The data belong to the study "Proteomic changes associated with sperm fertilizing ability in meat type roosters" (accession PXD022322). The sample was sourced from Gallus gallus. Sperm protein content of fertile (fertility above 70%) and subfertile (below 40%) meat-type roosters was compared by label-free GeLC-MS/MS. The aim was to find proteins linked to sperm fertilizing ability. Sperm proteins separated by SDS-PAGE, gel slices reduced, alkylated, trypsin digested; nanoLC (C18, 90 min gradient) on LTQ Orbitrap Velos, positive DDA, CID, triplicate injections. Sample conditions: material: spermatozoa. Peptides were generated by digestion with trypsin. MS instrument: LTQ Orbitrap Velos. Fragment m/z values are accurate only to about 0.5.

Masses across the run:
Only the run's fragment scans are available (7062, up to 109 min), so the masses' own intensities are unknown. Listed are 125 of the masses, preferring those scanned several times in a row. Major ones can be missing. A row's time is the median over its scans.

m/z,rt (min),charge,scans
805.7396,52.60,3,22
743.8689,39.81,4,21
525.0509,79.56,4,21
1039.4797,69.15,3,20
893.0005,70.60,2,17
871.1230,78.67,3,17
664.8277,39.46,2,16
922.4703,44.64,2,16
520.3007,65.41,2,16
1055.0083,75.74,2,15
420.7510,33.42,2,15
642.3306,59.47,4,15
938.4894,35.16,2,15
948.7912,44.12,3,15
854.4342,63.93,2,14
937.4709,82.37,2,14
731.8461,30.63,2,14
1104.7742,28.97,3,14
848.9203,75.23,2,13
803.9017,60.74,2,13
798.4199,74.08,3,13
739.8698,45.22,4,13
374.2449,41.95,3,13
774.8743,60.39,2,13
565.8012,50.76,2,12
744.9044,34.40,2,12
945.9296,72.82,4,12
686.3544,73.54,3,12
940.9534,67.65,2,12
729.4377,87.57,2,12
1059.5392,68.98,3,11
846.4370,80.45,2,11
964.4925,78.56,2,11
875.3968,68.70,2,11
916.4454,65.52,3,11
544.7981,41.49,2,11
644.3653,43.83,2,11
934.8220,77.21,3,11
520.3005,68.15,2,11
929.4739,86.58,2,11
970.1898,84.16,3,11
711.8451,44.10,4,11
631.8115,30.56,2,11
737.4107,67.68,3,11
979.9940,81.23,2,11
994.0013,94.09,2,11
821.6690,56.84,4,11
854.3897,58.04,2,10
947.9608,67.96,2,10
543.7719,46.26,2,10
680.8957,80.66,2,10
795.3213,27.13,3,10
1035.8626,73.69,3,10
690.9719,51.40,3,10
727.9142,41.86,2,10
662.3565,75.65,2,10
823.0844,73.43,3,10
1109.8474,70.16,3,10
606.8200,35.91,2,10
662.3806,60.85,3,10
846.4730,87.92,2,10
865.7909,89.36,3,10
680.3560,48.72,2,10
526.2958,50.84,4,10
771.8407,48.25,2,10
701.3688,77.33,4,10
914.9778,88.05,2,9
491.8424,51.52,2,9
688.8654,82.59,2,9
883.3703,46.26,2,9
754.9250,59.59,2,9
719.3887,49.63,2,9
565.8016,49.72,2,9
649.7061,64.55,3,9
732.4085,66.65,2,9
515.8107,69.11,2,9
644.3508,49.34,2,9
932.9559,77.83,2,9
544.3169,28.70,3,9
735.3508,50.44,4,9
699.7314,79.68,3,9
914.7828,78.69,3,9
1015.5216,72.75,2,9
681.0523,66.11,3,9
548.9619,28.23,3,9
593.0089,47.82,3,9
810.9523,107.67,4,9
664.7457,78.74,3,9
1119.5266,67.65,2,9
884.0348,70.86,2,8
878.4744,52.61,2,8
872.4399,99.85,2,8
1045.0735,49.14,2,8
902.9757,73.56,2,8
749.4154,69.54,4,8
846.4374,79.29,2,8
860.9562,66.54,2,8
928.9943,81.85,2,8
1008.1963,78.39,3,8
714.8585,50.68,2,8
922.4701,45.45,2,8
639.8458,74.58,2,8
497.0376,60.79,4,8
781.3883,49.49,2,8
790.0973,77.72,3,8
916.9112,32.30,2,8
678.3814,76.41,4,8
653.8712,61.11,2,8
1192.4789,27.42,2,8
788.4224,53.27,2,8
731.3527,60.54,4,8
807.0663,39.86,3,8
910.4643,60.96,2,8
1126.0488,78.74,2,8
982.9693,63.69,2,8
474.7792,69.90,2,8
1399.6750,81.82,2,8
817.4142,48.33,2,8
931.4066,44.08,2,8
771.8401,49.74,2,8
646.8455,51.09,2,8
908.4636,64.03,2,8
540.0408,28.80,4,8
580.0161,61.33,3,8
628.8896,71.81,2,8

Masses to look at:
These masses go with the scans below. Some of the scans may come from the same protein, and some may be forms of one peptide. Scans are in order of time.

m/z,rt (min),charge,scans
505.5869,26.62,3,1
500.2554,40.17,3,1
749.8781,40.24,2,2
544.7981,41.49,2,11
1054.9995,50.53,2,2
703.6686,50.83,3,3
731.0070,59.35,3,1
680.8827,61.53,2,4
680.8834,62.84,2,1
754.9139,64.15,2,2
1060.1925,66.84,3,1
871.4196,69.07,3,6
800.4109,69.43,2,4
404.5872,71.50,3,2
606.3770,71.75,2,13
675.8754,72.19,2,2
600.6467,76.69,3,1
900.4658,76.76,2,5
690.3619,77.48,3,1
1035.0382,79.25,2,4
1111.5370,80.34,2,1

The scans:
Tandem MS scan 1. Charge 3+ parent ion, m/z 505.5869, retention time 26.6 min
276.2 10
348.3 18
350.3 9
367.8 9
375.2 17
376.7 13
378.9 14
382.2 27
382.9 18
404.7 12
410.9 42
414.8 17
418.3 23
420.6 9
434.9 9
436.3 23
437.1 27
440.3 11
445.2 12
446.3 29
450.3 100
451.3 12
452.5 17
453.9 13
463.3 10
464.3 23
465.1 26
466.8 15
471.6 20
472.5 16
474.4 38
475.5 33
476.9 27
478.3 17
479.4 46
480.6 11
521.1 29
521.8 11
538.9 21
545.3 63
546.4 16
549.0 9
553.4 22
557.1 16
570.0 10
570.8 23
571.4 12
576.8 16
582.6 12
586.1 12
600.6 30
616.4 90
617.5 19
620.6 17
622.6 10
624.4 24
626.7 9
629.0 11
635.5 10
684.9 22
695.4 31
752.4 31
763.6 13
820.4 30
Peaks accounted for:
- 276.2: y2
- 375.2: y3
- 474.4: y4
- 545.3: y5
- 616.4: y6
- 382.2: y7(2+)
- 820.4: y8
- 410.9: y8(2+)
- 446.3: y9(2+)
- 624.4: b6
- 695.4: b7
- 348.3: b7(2+)
- 752.4: b8
- 450.3: b9(2+)
- 620.6: b13(2+)
- 684.9: b14(2+)
- 546.4: y5 M+1
- 617.5: y6 M+1
Possible identities: {"AAHLC[Carbamidomethyl]AAGM[Oxidation]AAVVEK": "99%"}

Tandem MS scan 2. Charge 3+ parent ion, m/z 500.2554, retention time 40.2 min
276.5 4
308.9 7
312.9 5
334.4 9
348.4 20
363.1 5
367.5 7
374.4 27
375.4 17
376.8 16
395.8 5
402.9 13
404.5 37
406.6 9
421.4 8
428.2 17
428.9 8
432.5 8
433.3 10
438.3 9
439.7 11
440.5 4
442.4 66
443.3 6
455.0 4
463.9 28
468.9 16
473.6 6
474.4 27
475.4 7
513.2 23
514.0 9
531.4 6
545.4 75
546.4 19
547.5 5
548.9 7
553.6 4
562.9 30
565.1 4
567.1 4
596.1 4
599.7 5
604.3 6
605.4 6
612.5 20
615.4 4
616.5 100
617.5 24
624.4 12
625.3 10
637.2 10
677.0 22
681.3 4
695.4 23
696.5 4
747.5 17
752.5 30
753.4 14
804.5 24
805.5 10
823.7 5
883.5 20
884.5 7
Against scan 1, this peptide measures about 15.99 Da lighter. The peaks in common include scan 1's b6, b7, b7(2+), b8, y4, y5 and y6. Shifted by that mass, divided by the ion's charge: scan 1's b9(2+) to 442.4, b13(2+) to 612.5, b14(2+) to 677.0, y7(2+) to 374.4, y8 to 804.5.
Peaks accounted for:
- 474.4: y4
- 545.4: y5
- 616.5: y6
- 747.5: y7
- 374.4: y7(2+)
- 804.5: y8
- 402.9: y8(2+)
- 438.3: y9(2+)
- 624.4: b6
- 695.4: b7
- 348.4: b7(2+)
- 752.5: b8
- 376.8: b8(2+)
- 883.5: b9
- 442.4: b9(2+)
- 513.2: b11(2+)
- 562.9: b12(2+)
- 612.5: b13(2+)
- 677.0: b14(2+)
- 433.3: b9-H2O(2+)
- 468.9: b10-H2O(2+)
- 475.4: y4 M+1
- 546.4: y5 M+1
- 617.5: y6 M+1
- 696.5: b7 M+1
- 753.4: b8 M+1
- 805.5: y8 M+1
- 884.5: b9 M+1
Possible identities: {"AAHLC[Carbamidomethyl]AAGMAAVVEK": "99%"}

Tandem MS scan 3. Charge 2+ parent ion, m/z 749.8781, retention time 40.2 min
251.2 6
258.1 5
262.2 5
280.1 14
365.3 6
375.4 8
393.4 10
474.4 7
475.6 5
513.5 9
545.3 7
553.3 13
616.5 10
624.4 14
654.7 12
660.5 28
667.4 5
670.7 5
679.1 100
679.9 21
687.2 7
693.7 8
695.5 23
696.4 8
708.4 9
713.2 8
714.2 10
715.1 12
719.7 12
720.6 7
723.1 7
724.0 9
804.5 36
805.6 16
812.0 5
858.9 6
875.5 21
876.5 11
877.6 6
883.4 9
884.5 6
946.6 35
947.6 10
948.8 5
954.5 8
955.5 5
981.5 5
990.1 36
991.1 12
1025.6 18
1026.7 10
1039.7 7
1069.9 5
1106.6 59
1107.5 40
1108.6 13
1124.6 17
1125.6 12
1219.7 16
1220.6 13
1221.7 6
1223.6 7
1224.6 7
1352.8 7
Same neutral mass as scan 2, in a different charge state and at about the same time. Shared peaks include scan 2's b6, b7, b9, b11(2+), y4, y5, y6 and y8.
Peaks accounted for:
- 474.4: y4
- 545.3: y5
- 616.5: y6
- 804.5: y8
- 875.5: y9
- 946.6: y10
- 1106.6: y11
- 1219.7: y12
- 679.1: y13(2+)
- 280.1: b3
- 393.4: b4
- 553.3: b5
- 624.4: b6
- 695.5: b7
- 883.4: b9
- 954.5: b10
- 1025.6: b11
- 513.5: b11(2+)
- 1124.6: b12
- 1223.6: b13
- 1352.8: b14
- 258.1: y2-H2O
- 262.2: b3-H2O
- 365.3: a4
- 667.4: a7
- 696.4: b7 M+1
- 805.6: y8 M+1
- 876.5: y9 M+1
- 884.5: b9 M+1
- 947.6: y10 M+1
- 955.5: b10 M+1
- 1026.7: b11 M+1
- 1107.5: y11 M+1
- 1125.6: b12 M+1
- 1220.6: y12 M+1
Possible identities: {"AAHLC[Carbamidomethyl]AAGMAAVVEK": "99%"}

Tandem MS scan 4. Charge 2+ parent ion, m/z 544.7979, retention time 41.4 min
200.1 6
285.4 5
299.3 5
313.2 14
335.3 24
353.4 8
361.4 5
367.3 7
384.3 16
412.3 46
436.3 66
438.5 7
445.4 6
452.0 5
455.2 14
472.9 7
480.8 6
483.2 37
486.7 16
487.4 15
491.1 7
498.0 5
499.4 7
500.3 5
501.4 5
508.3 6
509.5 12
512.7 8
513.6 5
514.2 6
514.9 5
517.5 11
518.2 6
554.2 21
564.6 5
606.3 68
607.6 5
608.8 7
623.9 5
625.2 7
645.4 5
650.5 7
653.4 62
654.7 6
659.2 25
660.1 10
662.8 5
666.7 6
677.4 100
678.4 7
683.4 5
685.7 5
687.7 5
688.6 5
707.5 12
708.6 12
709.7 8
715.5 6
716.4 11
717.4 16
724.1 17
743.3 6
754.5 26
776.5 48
Peaks accounted for:
- 335.3: y2
- 436.3: y3
- 606.3: y5
- 677.4: y6
- 776.5: y7
- 200.1: b3
- 313.2: b4
- 412.3: b5
- 483.2: b6
- 554.2: b7
- 653.4: b8
- 754.5: b9
- 384.3: a5
- 678.4: y6 M+1
Possible identities: {"GAALVAAVTC[Carbamidomethyl]R": "99%"}

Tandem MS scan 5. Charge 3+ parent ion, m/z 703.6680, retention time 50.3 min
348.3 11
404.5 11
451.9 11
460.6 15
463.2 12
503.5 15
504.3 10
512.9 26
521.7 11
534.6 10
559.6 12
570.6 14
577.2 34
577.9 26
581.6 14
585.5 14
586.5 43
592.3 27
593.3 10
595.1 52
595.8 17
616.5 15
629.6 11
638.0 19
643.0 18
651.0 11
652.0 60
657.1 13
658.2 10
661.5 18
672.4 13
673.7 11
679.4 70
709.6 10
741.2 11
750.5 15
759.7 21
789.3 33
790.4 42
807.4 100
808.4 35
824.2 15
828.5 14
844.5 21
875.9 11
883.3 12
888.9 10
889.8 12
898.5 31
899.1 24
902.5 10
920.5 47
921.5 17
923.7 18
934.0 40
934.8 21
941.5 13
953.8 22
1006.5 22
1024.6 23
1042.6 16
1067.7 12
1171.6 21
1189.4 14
Peaks accounted for:
- 348.3: y4
- 463.2: y5
- 592.3: y6
- 679.4: y7
- 807.4: y8
- 404.5: y8(2+)
- 920.5: y9
- 1067.7: y10
- 534.6: y10(2+)
- 898.5: y16(2+)
- 934.0: y17(2+)
- 941.5: b8
- 1042.6: b9
- 521.7: b9(2+)
- 595.1: b10(2+)
- 652.0: b11(2+)
- 759.7: b13(2+)
- 824.2: b14(2+)
- 953.8: b17(2+)
- 586.5: b10-H2O(2+)
- 593.3: y6 M+1
- 808.4: y8 M+1
- 921.5: y9 M+1
Possible identities: {"ELAPRC[Carbamidomethyl]N[Deamidated]VTFLQSEDGSGK": "95%"}

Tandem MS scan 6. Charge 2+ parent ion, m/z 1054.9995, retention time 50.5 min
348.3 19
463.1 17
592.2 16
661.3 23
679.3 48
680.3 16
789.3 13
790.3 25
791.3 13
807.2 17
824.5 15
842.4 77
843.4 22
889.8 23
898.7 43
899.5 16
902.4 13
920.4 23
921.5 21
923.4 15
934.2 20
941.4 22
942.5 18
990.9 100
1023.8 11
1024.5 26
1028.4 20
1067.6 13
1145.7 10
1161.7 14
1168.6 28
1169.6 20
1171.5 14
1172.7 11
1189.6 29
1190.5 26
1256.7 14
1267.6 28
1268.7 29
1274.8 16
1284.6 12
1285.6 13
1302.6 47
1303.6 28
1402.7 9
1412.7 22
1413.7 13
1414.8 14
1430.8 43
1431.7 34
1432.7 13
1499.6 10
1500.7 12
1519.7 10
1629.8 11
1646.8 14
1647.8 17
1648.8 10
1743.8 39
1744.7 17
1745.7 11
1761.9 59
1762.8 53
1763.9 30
Same neutral mass as scan 5, at another charge and at about the same time. Recurring here: that scan's y4, y5, y6, y7, y9, y10, y16(2+) and y17(2+).
Peaks accounted for:
- 348.3: y4
- 463.1: y5
- 592.2: y6
- 679.3: y7
- 920.4: y9
- 1067.6: y10
- 1168.6: y11
- 1267.6: y12
- 898.7: y16(2+)
- 934.2: y17(2+)
- 990.9: y18(2+)
- 842.4: b7
- 941.4: b8
- 1189.6: b10
- 1302.6: b11
- 1430.8: b12
- 1646.8: b14
- 1761.9: b15
- 661.3: y7-H2O
- 789.3: y8-H2O
- 790.3: y8-NH3
- 902.4: y9-H2O
- 923.4: b8-H2O
- 1024.5: b9-H2O
- 1171.5: b10-H2O
- 1284.6: b11-H2O
- 1285.6: b11-NH3
- 1412.7: b12-H2O
- 1500.7: b13-NH3
- 1629.8: b14-NH3
- 1743.8: b15-H2O
- 1402.7: a12
- 680.3: y7 M+1
- 791.3: y8-NH3 M+1
- 843.4: b7 M+1
- 1169.6: y11 M+1
- 1172.7: b10-H2O M+1
- 1190.5: b10 M+1
- 1303.6: b11 M+1
- 1431.7: b12 M+1
- 1647.8: b14 M+1
- 1744.7: b15-H2O M+1
- 1762.8: b15 M+1
Possible identities: {"ELAPRC[Carbamidomethyl]N[Deamidated]VTFLQSEDGSGK": "98%"}

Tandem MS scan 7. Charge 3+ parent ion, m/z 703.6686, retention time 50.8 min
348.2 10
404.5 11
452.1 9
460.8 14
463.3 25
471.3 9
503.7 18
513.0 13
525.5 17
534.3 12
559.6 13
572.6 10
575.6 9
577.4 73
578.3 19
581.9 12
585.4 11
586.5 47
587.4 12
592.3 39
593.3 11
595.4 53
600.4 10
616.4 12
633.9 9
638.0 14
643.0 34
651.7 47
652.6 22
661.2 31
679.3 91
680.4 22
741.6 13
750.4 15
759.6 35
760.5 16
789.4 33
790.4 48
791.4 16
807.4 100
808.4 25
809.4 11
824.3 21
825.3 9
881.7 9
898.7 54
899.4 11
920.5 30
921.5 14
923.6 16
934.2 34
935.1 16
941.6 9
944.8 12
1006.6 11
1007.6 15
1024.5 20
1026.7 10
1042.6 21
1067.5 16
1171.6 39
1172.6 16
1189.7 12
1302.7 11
Same neutral mass as scan 6, in a different charge state and at about the same time. The peaks in common include scan 6's y4, y5, y6, y7, y9, y10, y16(2+) and y17(2+).
Peaks accounted for:
- 348.2: y4
- 463.3: y5
- 592.3: y6
- 679.3: y7
- 807.4: y8
- 920.5: y9
- 460.8: y9(2+)
- 1067.5: y10
- 534.3: y10(2+)
- 898.7: y16(2+)
- 934.2: y17(2+)
- 941.6: b8
- 471.3: b8(2+)
- 1042.6: b9
- 1189.7: b10
- 595.4: b10(2+)
- 1302.7: b11
- 651.7: b11(2+)
- 759.6: b13(2+)
- 881.7: b15(2+)
- 789.4: y8-H2O
- 525.5: y10-H2O(2+)
- 923.6: b8-H2O
- 1024.5: b9-H2O
- 513.0: b9-H2O(2+)
- 1171.6: b10-H2O
- 586.5: b10-H2O(2+)
- 643.0: b11-H2O(2+)
- 750.4: b13-H2O(2+)
- 593.3: y6 M+1
- 680.4: y7 M+1
- 808.4: y8 M+1
- 921.5: y9 M+1
- 1172.6: b10-H2O M+1
Possible identities: {"ELAPRC[Carbamidomethyl]N[Deamidated]VTFLQSEDGSGK": "90%"}

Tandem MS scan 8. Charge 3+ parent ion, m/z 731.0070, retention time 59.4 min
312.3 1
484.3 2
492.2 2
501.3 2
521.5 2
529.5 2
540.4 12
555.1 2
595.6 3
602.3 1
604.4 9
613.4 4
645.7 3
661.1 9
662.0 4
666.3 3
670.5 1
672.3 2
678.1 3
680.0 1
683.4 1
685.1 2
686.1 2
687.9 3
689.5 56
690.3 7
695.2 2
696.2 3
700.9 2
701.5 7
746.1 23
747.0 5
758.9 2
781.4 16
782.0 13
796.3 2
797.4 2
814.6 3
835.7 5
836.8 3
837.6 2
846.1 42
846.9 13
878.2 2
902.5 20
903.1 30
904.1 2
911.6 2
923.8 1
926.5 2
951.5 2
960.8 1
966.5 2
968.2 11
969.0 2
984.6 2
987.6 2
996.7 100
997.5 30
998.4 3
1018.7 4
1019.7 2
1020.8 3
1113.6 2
Peaks accounted for:
- 540.4: y8(2+)
- 604.4: y9(2+)
- 661.1: y10(2+)
- 689.5: y11(2+)
- 746.1: y12(2+)
- 781.4: y13(2+)
- 846.1: y14(2+)
- 902.5: y15(2+)
- 968.2: y16(2+)
- 645.7: y16(3+)
- 996.7: y17(2+)
Possible identities: {"AQGMLEALGLQPSERDC[Carbamidomethyl]C[Carbamidomethyl]R": "99%"}

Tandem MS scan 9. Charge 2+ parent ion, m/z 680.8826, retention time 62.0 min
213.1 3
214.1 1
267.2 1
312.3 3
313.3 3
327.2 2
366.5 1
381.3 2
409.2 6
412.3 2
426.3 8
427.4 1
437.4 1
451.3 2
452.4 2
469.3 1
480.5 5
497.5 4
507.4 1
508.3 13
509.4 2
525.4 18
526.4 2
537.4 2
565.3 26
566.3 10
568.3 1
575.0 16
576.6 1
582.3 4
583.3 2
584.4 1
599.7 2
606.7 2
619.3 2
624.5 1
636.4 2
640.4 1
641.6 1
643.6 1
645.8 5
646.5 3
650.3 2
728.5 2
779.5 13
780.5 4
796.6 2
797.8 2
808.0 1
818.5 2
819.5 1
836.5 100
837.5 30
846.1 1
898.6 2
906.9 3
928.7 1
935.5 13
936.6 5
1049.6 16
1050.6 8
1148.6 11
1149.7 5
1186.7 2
Peaks accounted for:
- 451.3: y3
- 565.3: y5
- 779.5: y7
- 836.5: y8
- 935.5: y9
- 1049.6: y10
- 1148.6: y11
- 575.0: y11(2+)
- 213.1: b2
- 312.3: b3
- 426.3: b4
- 525.4: b5
- 582.3: b6
- 381.3: y7-H2O(2+)
- 409.2: b4-NH3
- 497.5: a5
- 508.3: y4 or b5-NH3
- 427.4: b4 M+1
- 526.4: b5 M+1
- 566.3: y5 M+1
- 583.3: b6 M+1
- 780.5: y7 M+1
- 837.5: y8 M+1
- 936.6: y9 M+1
- 1050.6: y10 M+1
- 1149.7: y11 M+1
Possible identities: {"LVVNVGVDGGLYR": "99%"}

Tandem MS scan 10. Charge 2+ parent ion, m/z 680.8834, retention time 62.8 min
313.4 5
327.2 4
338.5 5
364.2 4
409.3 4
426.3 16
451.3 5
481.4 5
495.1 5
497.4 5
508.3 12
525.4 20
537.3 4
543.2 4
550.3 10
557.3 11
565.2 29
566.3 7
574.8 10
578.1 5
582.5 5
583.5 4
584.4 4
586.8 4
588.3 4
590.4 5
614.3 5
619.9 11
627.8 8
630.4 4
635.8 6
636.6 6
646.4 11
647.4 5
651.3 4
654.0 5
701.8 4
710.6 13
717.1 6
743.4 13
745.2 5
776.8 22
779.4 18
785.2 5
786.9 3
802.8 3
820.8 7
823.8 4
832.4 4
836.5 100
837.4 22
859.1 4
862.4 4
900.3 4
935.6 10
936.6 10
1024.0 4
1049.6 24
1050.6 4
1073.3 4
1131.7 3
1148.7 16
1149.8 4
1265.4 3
Same precursor as scan 9. Shared peaks include that scan's y3, y5, y7, y8, y9, y10, y11 and y11(2+).
Peaks accounted for:
- 451.3: y3
- 565.2: y5
- 779.4: y7
- 836.5: y8
- 935.6: y9
- 1049.6: y10
- 1148.7: y11
- 574.8: y11(2+)
- 426.3: b4
- 525.4: b5
- 582.5: b6
- 1131.7: y11-NH3
- 409.3: b4-NH3
- 497.4: a5
- 508.3: y4 or b5-NH3
- 566.3: y5 M+1
- 837.4: y8 M+1
- 1050.6: y10 M+1
- 1149.8: y11 M+1
Possible identities: {"LVVNVGVDGGLYR": "99%"}

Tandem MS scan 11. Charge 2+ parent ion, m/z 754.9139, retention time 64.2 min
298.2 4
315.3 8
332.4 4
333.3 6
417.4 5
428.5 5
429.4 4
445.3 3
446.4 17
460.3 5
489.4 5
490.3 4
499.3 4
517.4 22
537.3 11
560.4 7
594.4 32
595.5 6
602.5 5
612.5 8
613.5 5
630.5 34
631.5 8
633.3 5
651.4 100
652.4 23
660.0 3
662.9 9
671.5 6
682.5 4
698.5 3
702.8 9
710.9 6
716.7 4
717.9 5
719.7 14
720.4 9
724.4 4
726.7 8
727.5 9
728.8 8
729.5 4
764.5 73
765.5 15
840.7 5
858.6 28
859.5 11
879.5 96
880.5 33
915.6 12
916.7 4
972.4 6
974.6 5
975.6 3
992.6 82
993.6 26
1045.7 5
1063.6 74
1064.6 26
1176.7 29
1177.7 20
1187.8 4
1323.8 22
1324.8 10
Peaks accounted for:
- 537.3: y4
- 594.4: y5
- 651.4: y6
- 764.5: y7
- 879.5: y8
- 992.6: y9
- 1063.6: y10
- 1176.7: y11
- 1323.8: y12
- 726.7: y13(2+)
- 333.3: b3
- 446.4: b4
- 517.4: b5
- 630.5: b6
- 858.6: b8
- 915.6: b9
- 1187.8: b12
- 633.3: y6-H2O
- 974.6: y9-H2O
- 315.3: b3-H2O
- 428.5: b4-H2O
- 499.3: b5-H2O
- 612.5: b6-H2O
- 727.5: b7-H2O
- 840.7: b8-H2O
- 489.4: a5
- 602.5: a6
- 595.5: y5 M+1
- 631.5: b6 M+1
- 652.4: y6 M+1
- 765.5: y7 M+1
- 859.5: b8 M+1
- 880.5: y8 M+1
- 916.7: b9 M+1
- 993.6: y9 M+1
- 1064.6: y10 M+1
- 1177.7: y11 M+1
- 1324.8: y12 M+1
Possible identities: {"GKFLALDLGGTNFR": "99%"}

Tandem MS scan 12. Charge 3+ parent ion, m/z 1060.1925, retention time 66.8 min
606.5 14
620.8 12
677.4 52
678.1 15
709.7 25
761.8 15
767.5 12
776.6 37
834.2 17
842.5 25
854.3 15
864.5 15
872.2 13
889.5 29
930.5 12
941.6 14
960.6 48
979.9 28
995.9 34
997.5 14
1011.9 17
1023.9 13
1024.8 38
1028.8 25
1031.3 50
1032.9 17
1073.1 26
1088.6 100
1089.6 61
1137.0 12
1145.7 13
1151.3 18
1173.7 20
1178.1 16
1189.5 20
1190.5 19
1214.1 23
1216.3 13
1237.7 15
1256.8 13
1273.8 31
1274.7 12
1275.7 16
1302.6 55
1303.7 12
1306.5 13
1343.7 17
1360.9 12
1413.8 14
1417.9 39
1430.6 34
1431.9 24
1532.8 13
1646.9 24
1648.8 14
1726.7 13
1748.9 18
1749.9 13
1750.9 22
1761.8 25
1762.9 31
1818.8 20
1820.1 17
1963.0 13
Relative to scan 6, the neutral mass is about 1069.57 Da heavier. Recurring here: scan 6's b7, b8, b10, b11, b12, b14 and b15. Moved by the same mass: scan 6's y4 to 1417.9 (y15 here), y5 to 1532.8 (y16 here), y7 to 1748.9 (y18 here).
Peaks accounted for:
- 606.5: y5
- 677.4: y6
- 776.6: y7
- 889.5: y8
- 960.6: y9
- 1088.6: y11
- 1273.8: y13
- 1360.9: y14
- 1417.9: y15
- 709.7: y15(2+)
- 1532.8: y16
- 1748.9: y18
- 995.9: y20(2+)
- 979.9: y28(3+)
- 842.5: b7
- 941.6: b8
- 1189.5: b10
- 1302.6: b11
- 1430.6: b12
- 1646.9: b14
- 1761.8: b15
- 1818.8: b16
- 1963.0: b18
- 1145.7: b22(2+)
- 1256.8: y13-NH3
- 1343.7: y14-NH3
- 1413.8: b12-NH3 or b28-H2O(2+)
- 1089.6: y11 M+1
- 1190.5: b10 M+1
- 1274.7: y13 M+1
- 1303.7: b11 M+1
- 1749.9: y18 M+1
- 1762.9: b15 M+1
Possible identities: {"ELAPRC[Carbamidomethyl]N[Deamidated]VTFLQSEDGSGKGAALVAAVTC[Carbamidomethyl]R": "90%"}

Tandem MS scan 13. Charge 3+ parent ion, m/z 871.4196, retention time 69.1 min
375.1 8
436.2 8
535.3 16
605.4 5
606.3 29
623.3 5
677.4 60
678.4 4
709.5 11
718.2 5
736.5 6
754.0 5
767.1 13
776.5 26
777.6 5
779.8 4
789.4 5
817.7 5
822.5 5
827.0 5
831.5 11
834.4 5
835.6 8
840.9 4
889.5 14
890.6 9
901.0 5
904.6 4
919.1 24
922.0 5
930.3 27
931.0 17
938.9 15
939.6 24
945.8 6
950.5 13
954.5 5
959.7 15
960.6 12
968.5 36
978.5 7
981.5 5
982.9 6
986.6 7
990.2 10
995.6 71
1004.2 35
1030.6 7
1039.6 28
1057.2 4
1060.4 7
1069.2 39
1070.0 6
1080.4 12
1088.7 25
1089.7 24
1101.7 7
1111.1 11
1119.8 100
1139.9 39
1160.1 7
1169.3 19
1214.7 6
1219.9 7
Against scan 12, the neutral mass is about 566.32 Da lighter. Shared peaks include that scan's y5, y6, y7, y8, y9, y11, y15(2+) and y20(2+). Moved by the same mass: that scan's b8 to 375.1 (b3 here), b10 to 623.3 (b5 here), b11 to 736.5 (b6 here), b14 to 1080.4 (b9 here).
Peaks accounted for:
- 436.2: y3
- 535.3: y4
- 606.3: y5
- 677.4: y6
- 776.5: y7
- 889.5: y8
- 960.6: y9
- 1088.7: y11
- 709.5: y15(2+)
- 767.1: y16(2+)
- 831.5: y17(2+)
- 938.9: y19(2+)
- 995.6: y20(2+)
- 1069.2: y21(2+)
- 1119.8: y22(2+)
- 1169.3: y23(2+)
- 375.1: b3
- 623.3: b5
- 736.5: b6
- 1080.4: b9
- 827.0: b16(2+)
- 919.1: b18(2+)
- 968.5: b19(2+)
- 1004.2: b20(2+)
- 1039.6: b21(2+)
- 1139.9: b23(2+)
- 1160.1: y23-H2O(2+)
- 959.7: b19-H2O(2+)
- 1030.6: b21-H2O(2+)
- 678.4: y6 M+1
- 777.6: y7 M+1
- 890.6: y8 M+1
Possible identities: {"C[Carbamidomethyl]N[Deamidated]VTFLQSEDGSGKGAALVAAVTC[Carbamidomethyl]R": "95%"}

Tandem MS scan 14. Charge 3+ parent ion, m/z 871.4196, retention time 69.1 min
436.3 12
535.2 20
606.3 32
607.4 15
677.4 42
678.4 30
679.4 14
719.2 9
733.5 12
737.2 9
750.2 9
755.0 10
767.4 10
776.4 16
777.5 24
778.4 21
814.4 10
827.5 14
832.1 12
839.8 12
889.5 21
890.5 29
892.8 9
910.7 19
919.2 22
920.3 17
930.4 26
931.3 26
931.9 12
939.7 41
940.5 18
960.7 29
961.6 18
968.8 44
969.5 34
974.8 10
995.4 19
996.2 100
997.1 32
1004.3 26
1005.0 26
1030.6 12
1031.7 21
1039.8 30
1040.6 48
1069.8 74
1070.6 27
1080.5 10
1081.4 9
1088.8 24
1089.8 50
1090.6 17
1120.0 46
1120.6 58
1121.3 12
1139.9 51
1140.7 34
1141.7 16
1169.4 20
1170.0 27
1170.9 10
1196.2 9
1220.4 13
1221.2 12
Same precursor as scan 13 and at about the same time. A modification may sit on another residue here, which would move the fragments between the two sites. The peaks in common include scan 13's y3, y4, y5, y6, y7, y8, y9 and y22(2+).
Peaks accounted for:
- 436.3: y3
- 535.2: y4
- 606.3: y5
- 677.4: y6
- 776.4: y7
- 889.5: y8
- 960.7: y9
- 1031.7: y10
- 939.7: y19(2+)
- 996.2: y20(2+)
- 1069.8: y21(2+)
- 1120.0: y22(2+)
- 1080.5: b9
- 919.2: b18(2+)
- 968.8: b19(2+)
- 1004.3: b20(2+)
- 1039.8: b21(2+)
- 1139.9: b23(2+)
- 607.4: y5 M+1
- 961.6: y9 M+1
Possible identities: {"C[Carbamidomethyl]NVTFLQ[Deamidated]SEDGSGKGAALVAAVTC[Carbamidomethyl]R": "55%"}

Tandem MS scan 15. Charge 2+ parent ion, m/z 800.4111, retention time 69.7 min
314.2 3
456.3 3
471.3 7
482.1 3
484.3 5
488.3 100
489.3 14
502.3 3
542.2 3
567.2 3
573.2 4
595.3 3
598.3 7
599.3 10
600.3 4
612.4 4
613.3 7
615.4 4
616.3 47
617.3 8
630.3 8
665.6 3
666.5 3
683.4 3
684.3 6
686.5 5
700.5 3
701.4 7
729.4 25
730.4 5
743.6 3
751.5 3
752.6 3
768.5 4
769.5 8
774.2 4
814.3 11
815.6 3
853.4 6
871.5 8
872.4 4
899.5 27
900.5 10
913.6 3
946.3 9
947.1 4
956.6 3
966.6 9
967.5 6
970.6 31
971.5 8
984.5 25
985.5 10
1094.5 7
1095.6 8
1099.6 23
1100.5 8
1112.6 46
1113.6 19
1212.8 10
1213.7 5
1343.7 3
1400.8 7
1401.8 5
Peaks accounted for:
- 488.3: y4
- 616.3: y5
- 729.4: y6
- 899.5: y8
- 970.6: y9
- 1099.6: y10
- 1212.8: y11
- 1343.7: y12
- 1400.8: y13
- 630.3: b6
- 701.4: b7
- 814.3: b8
- 871.5: b9
- 984.5: b10
- 1112.6: b11
- 471.3: y4-NH3
- 598.3: y5-H2O
- 599.3: y5-NH3
- 768.5: y7-H2O
- 769.5: y7-NH3
- 484.3: b5-NH3
- 612.4: b6-H2O
- 613.3: b6-NH3
- 683.4: b7-H2O
- 684.3: b7-NH3
- 853.4: b9-H2O
- 966.6: b10-H2O
- 1094.5: b11-H2O
- 1095.6: b11-NH3
- 956.6: a10
- 489.3: y4 M+1
- 600.3: y5-NH3 M+1
- 617.3: y5 M+1
- 730.4: y6 M+1
- 872.4: b9 M+1
- 900.5: y8 M+1
- 971.5: y9 M+1
- 985.5: b10 M+1
- 1100.5: y10 M+1
- 1113.6: b11 M+1
- 1213.7: y11 M+1
- 1401.8: y13 M+1
Possible identities: {"AQGMLEALGLQPSER": "99%"}

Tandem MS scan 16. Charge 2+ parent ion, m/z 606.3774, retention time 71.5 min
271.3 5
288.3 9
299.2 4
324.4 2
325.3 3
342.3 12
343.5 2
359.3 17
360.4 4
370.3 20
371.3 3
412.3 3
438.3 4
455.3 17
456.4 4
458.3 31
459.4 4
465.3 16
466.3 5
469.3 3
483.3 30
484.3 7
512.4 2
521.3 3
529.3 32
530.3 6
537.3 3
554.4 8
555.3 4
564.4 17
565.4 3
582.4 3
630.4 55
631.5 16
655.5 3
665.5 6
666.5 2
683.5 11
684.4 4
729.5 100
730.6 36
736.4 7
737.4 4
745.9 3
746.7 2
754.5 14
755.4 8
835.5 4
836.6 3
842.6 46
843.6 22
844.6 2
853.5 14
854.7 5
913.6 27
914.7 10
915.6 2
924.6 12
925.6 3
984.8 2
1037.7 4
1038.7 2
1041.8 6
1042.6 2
Peaks accounted for:
- 288.3: y2
- 359.3: y3
- 458.3: y4
- 529.3: y5
- 630.4: y6
- 729.5: y7
- 842.6: y8
- 913.6: y9
- 984.8: y10
- 1041.8: y11
- 521.3: y11(2+)
- 299.2: b4
- 370.3: b5
- 483.3: b6
- 582.4: b7
- 683.5: b8
- 754.5: b9
- 853.5: b10
- 924.6: b11
- 1037.7: b12
- 465.3: b6-H2O
- 564.4: b7-H2O
- 665.5: b8-H2O
- 736.4: b9-H2O
- 835.5: b10-H2O
- 455.3: a6
- 554.4: a7
- 342.3: a5 or y3-NH3
- 360.4: y3 M+1
- 371.3: b5 M+1
- 459.4: y4 M+1
- 466.3: b6-H2O M+1
- 484.3: b6 M+1
- 530.3: y5 M+1
- 565.4: b7-H2O M+1
- 631.5: y6 M+1
- 666.5: b8-H2O M+1
- 684.4: b8 M+1
- 730.6: y7 M+1
- 737.4: b9-H2O M+1
- 755.4: b9 M+1
- 843.6: y8 M+1
- 854.7: b10 M+1
- 914.7: y9 M+1
- 925.6: b11 M+1
- 1038.7: b12 M+1
- 1042.6: y11 M+1
Possible identities: {"GLGAAIVTAVALR": "99%"}

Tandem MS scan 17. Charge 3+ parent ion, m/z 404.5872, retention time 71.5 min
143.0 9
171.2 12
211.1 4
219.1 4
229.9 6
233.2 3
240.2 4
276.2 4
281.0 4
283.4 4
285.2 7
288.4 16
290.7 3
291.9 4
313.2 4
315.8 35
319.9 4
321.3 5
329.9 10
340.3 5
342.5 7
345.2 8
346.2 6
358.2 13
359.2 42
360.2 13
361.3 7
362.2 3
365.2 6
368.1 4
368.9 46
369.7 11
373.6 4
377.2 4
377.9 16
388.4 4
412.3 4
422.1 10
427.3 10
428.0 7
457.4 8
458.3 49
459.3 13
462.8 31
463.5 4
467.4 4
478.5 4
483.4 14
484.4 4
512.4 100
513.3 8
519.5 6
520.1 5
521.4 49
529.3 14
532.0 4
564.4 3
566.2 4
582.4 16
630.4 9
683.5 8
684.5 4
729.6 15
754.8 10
Same neutral mass as scan 16, at another charge and at about the same time. The peaks in common include scan 16's b8, y2, y3, y4, y5, y6, y7 and y11(2+).
Peaks accounted for:
- 288.4: y2
- 359.2: y3
- 458.3: y4
- 529.3: y5
- 630.4: y6
- 315.8: y6(2+)
- 729.6: y7
- 422.1: y8(2+)
- 457.4: y9(2+)
- 521.4: y11(2+)
- 171.2: b2
- 483.4: b6
- 582.4: b7
- 683.5: b8
- 377.9: b9(2+)
- 427.3: b10(2+)
- 462.8: b11(2+)
- 368.9: b9-H2O(2+)
- 143.0: a2
- 512.4: y11-H2O(2+) or y5-NH3
- 360.2: y3 M+1
- 459.3: y4 M+1
- 484.4: b6 M+1
- 684.5: b8 M+1
Possible identities: {"GLGAAIVTAVALR": "99%"}

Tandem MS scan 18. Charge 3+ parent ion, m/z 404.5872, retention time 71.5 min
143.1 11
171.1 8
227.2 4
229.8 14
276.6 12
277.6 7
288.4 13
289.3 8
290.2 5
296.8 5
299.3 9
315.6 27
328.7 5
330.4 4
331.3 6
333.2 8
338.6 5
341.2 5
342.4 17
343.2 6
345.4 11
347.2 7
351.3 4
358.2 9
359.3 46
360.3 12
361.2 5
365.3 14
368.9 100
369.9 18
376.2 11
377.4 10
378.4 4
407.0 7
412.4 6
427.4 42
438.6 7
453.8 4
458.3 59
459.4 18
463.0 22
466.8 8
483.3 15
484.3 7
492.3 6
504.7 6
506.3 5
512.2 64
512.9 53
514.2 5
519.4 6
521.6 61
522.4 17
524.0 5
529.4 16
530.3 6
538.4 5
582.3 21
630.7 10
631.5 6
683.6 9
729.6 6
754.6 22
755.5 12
Same precursor as scan 17 and at about the same time. Shared peaks include scan 17's b11(2+), y2, y3, y4, y5, y6(2+), y7 and y11(2+).
Peaks accounted for:
- 288.4: y2
- 359.3: y3
- 458.3: y4
- 229.8: y4(2+)
- 529.4: y5
- 315.6: y6(2+)
- 729.6: y7
- 365.3: y7(2+)
- 521.6: y11(2+)
- 171.1: b2
- 299.3: b4
- 483.3: b6
- 582.3: b7
- 683.6: b8
- 342.4: b8(2+)
- 754.6: b9
- 427.4: b10(2+)
- 463.0: b11(2+)
- 519.4: b12(2+)
- 341.2: y3-H2O
- 368.9: b9-H2O(2+)
- 143.1: a2
- 360.3: y3 M+1
- 459.4: y4 M+1
- 530.3: y5 M+1
- 755.5: b9 M+1
Possible identities: {"GLGAAIVTAVALR": "99%"}

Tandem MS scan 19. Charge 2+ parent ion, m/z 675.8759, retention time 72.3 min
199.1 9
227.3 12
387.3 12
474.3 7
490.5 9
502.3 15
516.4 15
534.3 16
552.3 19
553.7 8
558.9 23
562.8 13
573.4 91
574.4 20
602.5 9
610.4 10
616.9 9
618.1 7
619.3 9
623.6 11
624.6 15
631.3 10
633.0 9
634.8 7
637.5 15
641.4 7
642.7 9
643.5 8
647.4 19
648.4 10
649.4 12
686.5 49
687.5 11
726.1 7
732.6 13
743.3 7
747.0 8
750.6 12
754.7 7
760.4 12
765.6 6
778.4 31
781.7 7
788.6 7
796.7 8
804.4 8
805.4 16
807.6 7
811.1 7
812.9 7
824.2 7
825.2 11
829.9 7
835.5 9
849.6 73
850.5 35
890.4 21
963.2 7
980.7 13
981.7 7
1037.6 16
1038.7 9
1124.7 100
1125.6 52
Peaks accounted for:
- 387.3: y3
- 516.4: y4
- 573.4: y5
- 686.5: y6
- 849.6: y7
- 980.7: y8
- 1037.6: y9
- 1124.7: y10
- 562.8: y10(2+)
- 227.3: b2
- 502.3: b5
- 778.4: b7
- 835.5: b8
- 647.4: b6-H2O
- 760.4: b7-H2O
- 474.3: a5
- 574.4: y5 M+1
- 648.4: b6-H2O M+1
- 687.5: y6 M+1
- 850.5: y7 M+1
- 981.7: y8 M+1
- 1038.7: y9 M+1
- 1125.6: y10 M+1
Possible identities: {"LISGMYLGEIVR": "99%"}

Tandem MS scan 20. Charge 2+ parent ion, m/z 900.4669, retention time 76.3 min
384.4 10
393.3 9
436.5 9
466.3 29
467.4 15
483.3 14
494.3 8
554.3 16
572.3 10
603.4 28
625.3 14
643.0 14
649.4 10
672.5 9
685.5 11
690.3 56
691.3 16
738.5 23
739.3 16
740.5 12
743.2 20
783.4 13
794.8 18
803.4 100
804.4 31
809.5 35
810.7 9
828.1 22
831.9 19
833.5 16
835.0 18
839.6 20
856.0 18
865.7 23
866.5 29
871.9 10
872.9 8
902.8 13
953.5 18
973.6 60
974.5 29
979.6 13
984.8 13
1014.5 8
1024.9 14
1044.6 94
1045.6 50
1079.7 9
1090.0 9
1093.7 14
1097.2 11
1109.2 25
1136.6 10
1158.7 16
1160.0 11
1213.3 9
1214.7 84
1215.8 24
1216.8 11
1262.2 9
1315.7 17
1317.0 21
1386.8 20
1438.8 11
Peaks accounted for:
- 466.3: y3
- 603.4: y4
- 690.3: y5
- 803.4: y6
- 973.6: y8
- 1044.6: y9
- 1214.7: y11
- 1315.7: y12
- 1386.8: y13
- 738.5: b9-H2O
- 809.5: b10-H2O
- 979.6: b12-H2O
- 691.3: y5 M+1
- 804.4: y6 M+1
- 974.5: y8 M+1
- 1045.6: y9 M+1
- 1215.8: y11 M+1
Possible identities: {"AAALSATGLAAVLSHMC[Carbamidomethyl]R": "99%"}

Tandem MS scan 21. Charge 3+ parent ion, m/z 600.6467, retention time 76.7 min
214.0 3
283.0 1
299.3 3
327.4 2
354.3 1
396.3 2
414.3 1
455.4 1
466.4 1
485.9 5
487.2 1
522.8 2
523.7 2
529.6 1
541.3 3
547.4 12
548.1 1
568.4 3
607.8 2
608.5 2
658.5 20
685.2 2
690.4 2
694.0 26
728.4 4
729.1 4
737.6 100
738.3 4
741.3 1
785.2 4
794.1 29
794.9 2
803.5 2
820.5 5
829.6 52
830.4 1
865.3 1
Peaks accounted for:
- 522.8: y9(2+)
- 658.5: y12(2+)
- 694.0: y13(2+)
- 737.6: y14(2+)
- 794.1: y15(2+)
- 829.6: y16(2+)
- 685.2: y13-H2O(2+)
- 785.2: y15-H2O(2+)
- 820.5: y16-H2O(2+)
- 568.4: b7-H2O
- 299.3: a4
Possible identities: {"AAALSATGLAAVLSHMC[Carbamidomethyl]R": "99%"}

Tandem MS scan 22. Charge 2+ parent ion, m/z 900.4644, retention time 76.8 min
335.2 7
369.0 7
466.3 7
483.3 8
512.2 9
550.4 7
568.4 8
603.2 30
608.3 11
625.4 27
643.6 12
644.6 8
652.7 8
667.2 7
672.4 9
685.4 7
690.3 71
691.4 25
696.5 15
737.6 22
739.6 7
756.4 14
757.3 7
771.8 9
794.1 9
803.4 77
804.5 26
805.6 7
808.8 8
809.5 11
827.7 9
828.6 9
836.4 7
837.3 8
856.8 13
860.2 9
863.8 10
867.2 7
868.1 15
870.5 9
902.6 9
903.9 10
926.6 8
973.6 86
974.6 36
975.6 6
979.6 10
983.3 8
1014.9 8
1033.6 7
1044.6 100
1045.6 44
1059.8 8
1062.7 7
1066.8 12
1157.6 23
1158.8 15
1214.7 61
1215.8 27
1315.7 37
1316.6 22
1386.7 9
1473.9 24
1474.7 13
Same precursor as scan 20. Shared peaks include that scan's y4, y5, y6, y8, y9, y11, y12 and y13.
Peaks accounted for:
- 335.2: y2
- 466.3: y3
- 603.2: y4
- 690.3: y5
- 803.4: y6
- 902.6: y7
- 973.6: y8
- 1044.6: y9
- 1157.6: y10
- 1214.7: y11
- 1315.7: y12
- 1386.7: y13
- 1473.9: y14
- 737.6: y14(2+)
- 794.1: y15(2+)
- 643.6: b8
- 756.4: b9
- 827.7: b10
- 672.4: y5-H2O
- 568.4: b7-H2O
- 625.4: b8-H2O
- 809.5: b10-H2O
- 979.6: b12-H2O
- 691.4: y5 M+1
- 757.3: b9 M+1
- 804.5: y6 M+1
- 974.6: y8 M+1
- 1045.6: y9 M+1
- 1215.8: y11 M+1
- 1316.6: y12 M+1
- 1474.7: y14 M+1
Possible identities: {"AAALSATGLAAVLSHMC[Carbamidomethyl]R": "99%"}

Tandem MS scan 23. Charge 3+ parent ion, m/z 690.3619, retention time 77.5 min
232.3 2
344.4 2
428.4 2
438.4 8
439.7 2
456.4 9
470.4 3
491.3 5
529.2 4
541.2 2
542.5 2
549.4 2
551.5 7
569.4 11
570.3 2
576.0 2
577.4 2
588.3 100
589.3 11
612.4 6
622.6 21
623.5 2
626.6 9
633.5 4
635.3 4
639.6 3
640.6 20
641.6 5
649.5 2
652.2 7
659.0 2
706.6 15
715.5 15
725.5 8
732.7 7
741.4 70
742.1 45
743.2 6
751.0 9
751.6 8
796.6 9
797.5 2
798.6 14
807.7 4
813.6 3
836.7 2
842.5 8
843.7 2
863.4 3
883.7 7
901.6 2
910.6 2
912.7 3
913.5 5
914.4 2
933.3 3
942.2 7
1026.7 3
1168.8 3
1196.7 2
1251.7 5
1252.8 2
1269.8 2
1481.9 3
Peaks accounted for:
- 232.3: y2
- 491.3: y5
- 588.3: y6
- 901.6: y9
- 715.5: y14(2+)
- 751.0: y15(2+)
- 807.7: y16(2+)
- 942.2: y19(2+)
- 456.4: b5
- 569.4: b6
- 640.6: b7
- 549.4: b11(2+)
- 1168.8: b12
- 1269.8: b13
- 635.3: b13(2+)
- 1481.9: b15
- 741.4: b15(2+)
- 706.6: y14-H2O(2+)
- 798.6: y16-H2O(2+)
- 438.4: b5-H2O
- 551.5: b6-H2O
- 622.6: b7-H2O
- 576.0: b12-H2O(2+)
- 1251.7: b13-H2O
- 626.6: b13-H2O(2+)
- 589.3: y6 M+1
- 623.5: b7-H2O M+1
- 641.6: b7 M+1
- 1252.8: b13-H2O M+1
Possible identities: {"SVVGLLAPEC[Carbamidomethyl]AATLVPSGDGR": "99%"}

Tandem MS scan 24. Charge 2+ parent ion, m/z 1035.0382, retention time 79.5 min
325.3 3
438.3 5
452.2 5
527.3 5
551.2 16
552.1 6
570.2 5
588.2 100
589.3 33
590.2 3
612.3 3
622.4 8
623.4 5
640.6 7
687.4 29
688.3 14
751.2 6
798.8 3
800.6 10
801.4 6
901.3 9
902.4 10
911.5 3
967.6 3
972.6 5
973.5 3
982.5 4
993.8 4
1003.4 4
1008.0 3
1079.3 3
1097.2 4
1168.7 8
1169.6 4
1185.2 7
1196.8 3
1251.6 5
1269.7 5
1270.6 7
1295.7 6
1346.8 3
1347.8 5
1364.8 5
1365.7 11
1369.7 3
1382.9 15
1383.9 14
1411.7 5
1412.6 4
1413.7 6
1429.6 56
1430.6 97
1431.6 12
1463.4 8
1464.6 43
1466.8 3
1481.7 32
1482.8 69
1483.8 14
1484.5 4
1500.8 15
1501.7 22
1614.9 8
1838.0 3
The same neutral mass as scan 23, in a different charge state, but 2 min later. Recurring here: that scan's b7, b12, b13, b15, y6, y9 and y15(2+).
Peaks accounted for:
- 588.2: y6
- 687.4: y7
- 800.6: y8
- 901.3: y9
- 972.6: y10
- 1429.6: y14
- 1500.8: y15
- 751.2: y15(2+)
- 640.6: b7
- 1168.7: b12
- 1269.7: b13
- 1382.9: b14
- 1481.7: b15
- 1838.0: b19
- 570.2: y6-H2O
- 1411.7: y14-H2O
- 325.3: b4-H2O
- 438.3: b5-H2O
- 551.2: b6-H2O
- 622.4: b7-H2O
- 1251.6: b13-H2O
- 1364.8: b14-H2O
- 612.3: a7
- 552.1: b6-H2O M+1
- 589.3: y6 M+1
- 688.3: y7 M+1
- 801.4: y8 M+1
- 973.5: y10 M+1
- 1169.6: b12 M+1
- 1383.9: b14 M+1
- 1412.6: y14-H2O M+1
Possible identities: {"SVVGLLAPEC[Carbamidomethyl]AATLVPSGDGR": "90%"}

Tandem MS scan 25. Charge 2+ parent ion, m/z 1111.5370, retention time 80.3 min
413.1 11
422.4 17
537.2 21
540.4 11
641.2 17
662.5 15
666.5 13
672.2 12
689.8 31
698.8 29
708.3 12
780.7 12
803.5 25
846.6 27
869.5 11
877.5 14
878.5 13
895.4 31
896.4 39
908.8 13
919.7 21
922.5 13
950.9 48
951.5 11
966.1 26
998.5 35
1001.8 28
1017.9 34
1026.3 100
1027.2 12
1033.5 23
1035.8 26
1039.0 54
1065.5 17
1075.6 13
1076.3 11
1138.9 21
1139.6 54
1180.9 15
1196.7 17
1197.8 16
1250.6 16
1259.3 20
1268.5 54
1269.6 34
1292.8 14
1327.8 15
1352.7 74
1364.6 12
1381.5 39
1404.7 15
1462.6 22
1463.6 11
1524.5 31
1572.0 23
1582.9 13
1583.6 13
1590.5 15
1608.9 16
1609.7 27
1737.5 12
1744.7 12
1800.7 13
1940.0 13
Peaks accounted for:
- 422.4: y4
- 537.2: y5
- 666.5: y6
- 895.4: y8
- 1026.3: y9
- 1139.6: y10
- 1268.5: y11
- 1381.5: y12
- 1608.9: y14
- 919.7: y16(2+)
- 1076.3: y19(2+)
- 1196.7: b11
- 1327.8: b12
- 1800.7: b16
- 1364.6: y12-NH3
- 1462.6: y13-H2O
- 1065.5: b10-H2O
- 1027.2: y9 M+1
- 1197.8: b11 M+1
- 1269.6: y11 M+1
- 1463.6: y13-H2O M+1
Possible identities: {"AVLTTQQVLEIMDNEDGM[Oxidation]AK": "99%"}

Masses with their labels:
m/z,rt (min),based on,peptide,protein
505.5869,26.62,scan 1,AAHLC[Carbamidomethyl]AAGM[Oxidation]AAVVEK,HK3
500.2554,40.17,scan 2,AAHLC[Carbamidomethyl]AAGMAAVVEK,HK3
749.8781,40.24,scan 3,AAHLC[Carbamidomethyl]AAGMAAVVEK,HK3
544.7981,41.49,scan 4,GAALVAAVTC[Carbamidomethyl]R,HK3
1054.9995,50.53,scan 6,ELAPRC[Carbamidomethyl]N[Deamidated]VTFLQSEDGSGK,HK3
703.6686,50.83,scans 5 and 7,ELAPRC[Carbamidomethyl]N[Deamidated]VTFLQSEDGSGK,HK3
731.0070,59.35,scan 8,AQGMLEALGLQPSERDC[Carbamidomethyl]C[Carbamidomethyl]R,HK3
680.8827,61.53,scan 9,LVVNVGVDGGLYR,HK3
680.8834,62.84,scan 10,LVVNVGVDGGLYR,HK3
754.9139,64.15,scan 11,GKFLALDLGGTNFR,HK3
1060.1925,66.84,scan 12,ELAPRC[Carbamidomethyl]N[Deamidated]VTFLQSEDGSGKGAALVAAVTC[Carbamidomethyl]R,HK3
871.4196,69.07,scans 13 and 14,C[Carbamidomethyl]N[Deamidated]VTFLQSEDGSGKGAALVAAVTC[Carbamidomethyl]R,HK3
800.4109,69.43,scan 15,AQGMLEALGLQPSER,HK3
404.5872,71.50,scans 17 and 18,GLGAAIVTAVALR,HK3
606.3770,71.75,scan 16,GLGAAIVTAVALR,HK3
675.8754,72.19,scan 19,LISGMYLGEIVR,HK3
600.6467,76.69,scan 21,AAALSATGLAAVLSHMC[Carbamidomethyl]R,HK3
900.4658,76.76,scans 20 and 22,AAALSATGLAAVLSHMC[Carbamidomethyl]R,HK3
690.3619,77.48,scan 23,SVVGLLAPEC[Carbamidomethyl]AATLVPSGDGR,HK3
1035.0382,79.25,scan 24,SVVGLLAPEC[Carbamidomethyl]AATLVPSGDGR,HK3
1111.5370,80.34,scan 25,AVLTTQQVLEIMDNEDGM[Oxidation]AK,HK3

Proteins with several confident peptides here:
- Scans 1, 2, 3, 4, 5, 6, 7, 8, 9, 10, 11, 12, 13, 15, 16, 17, 18, 19, 20, 21, 22, 23, 24 and 25: 14 peptides of hexokinase (HK3, A0A8V0Y5M6). These scans cover residues 469-507, 519-536, 543-555, 566-599, 663-676, 878-889, 964-978 and 1015-1044 of its 1052 residues. Scan 14 may belong here too.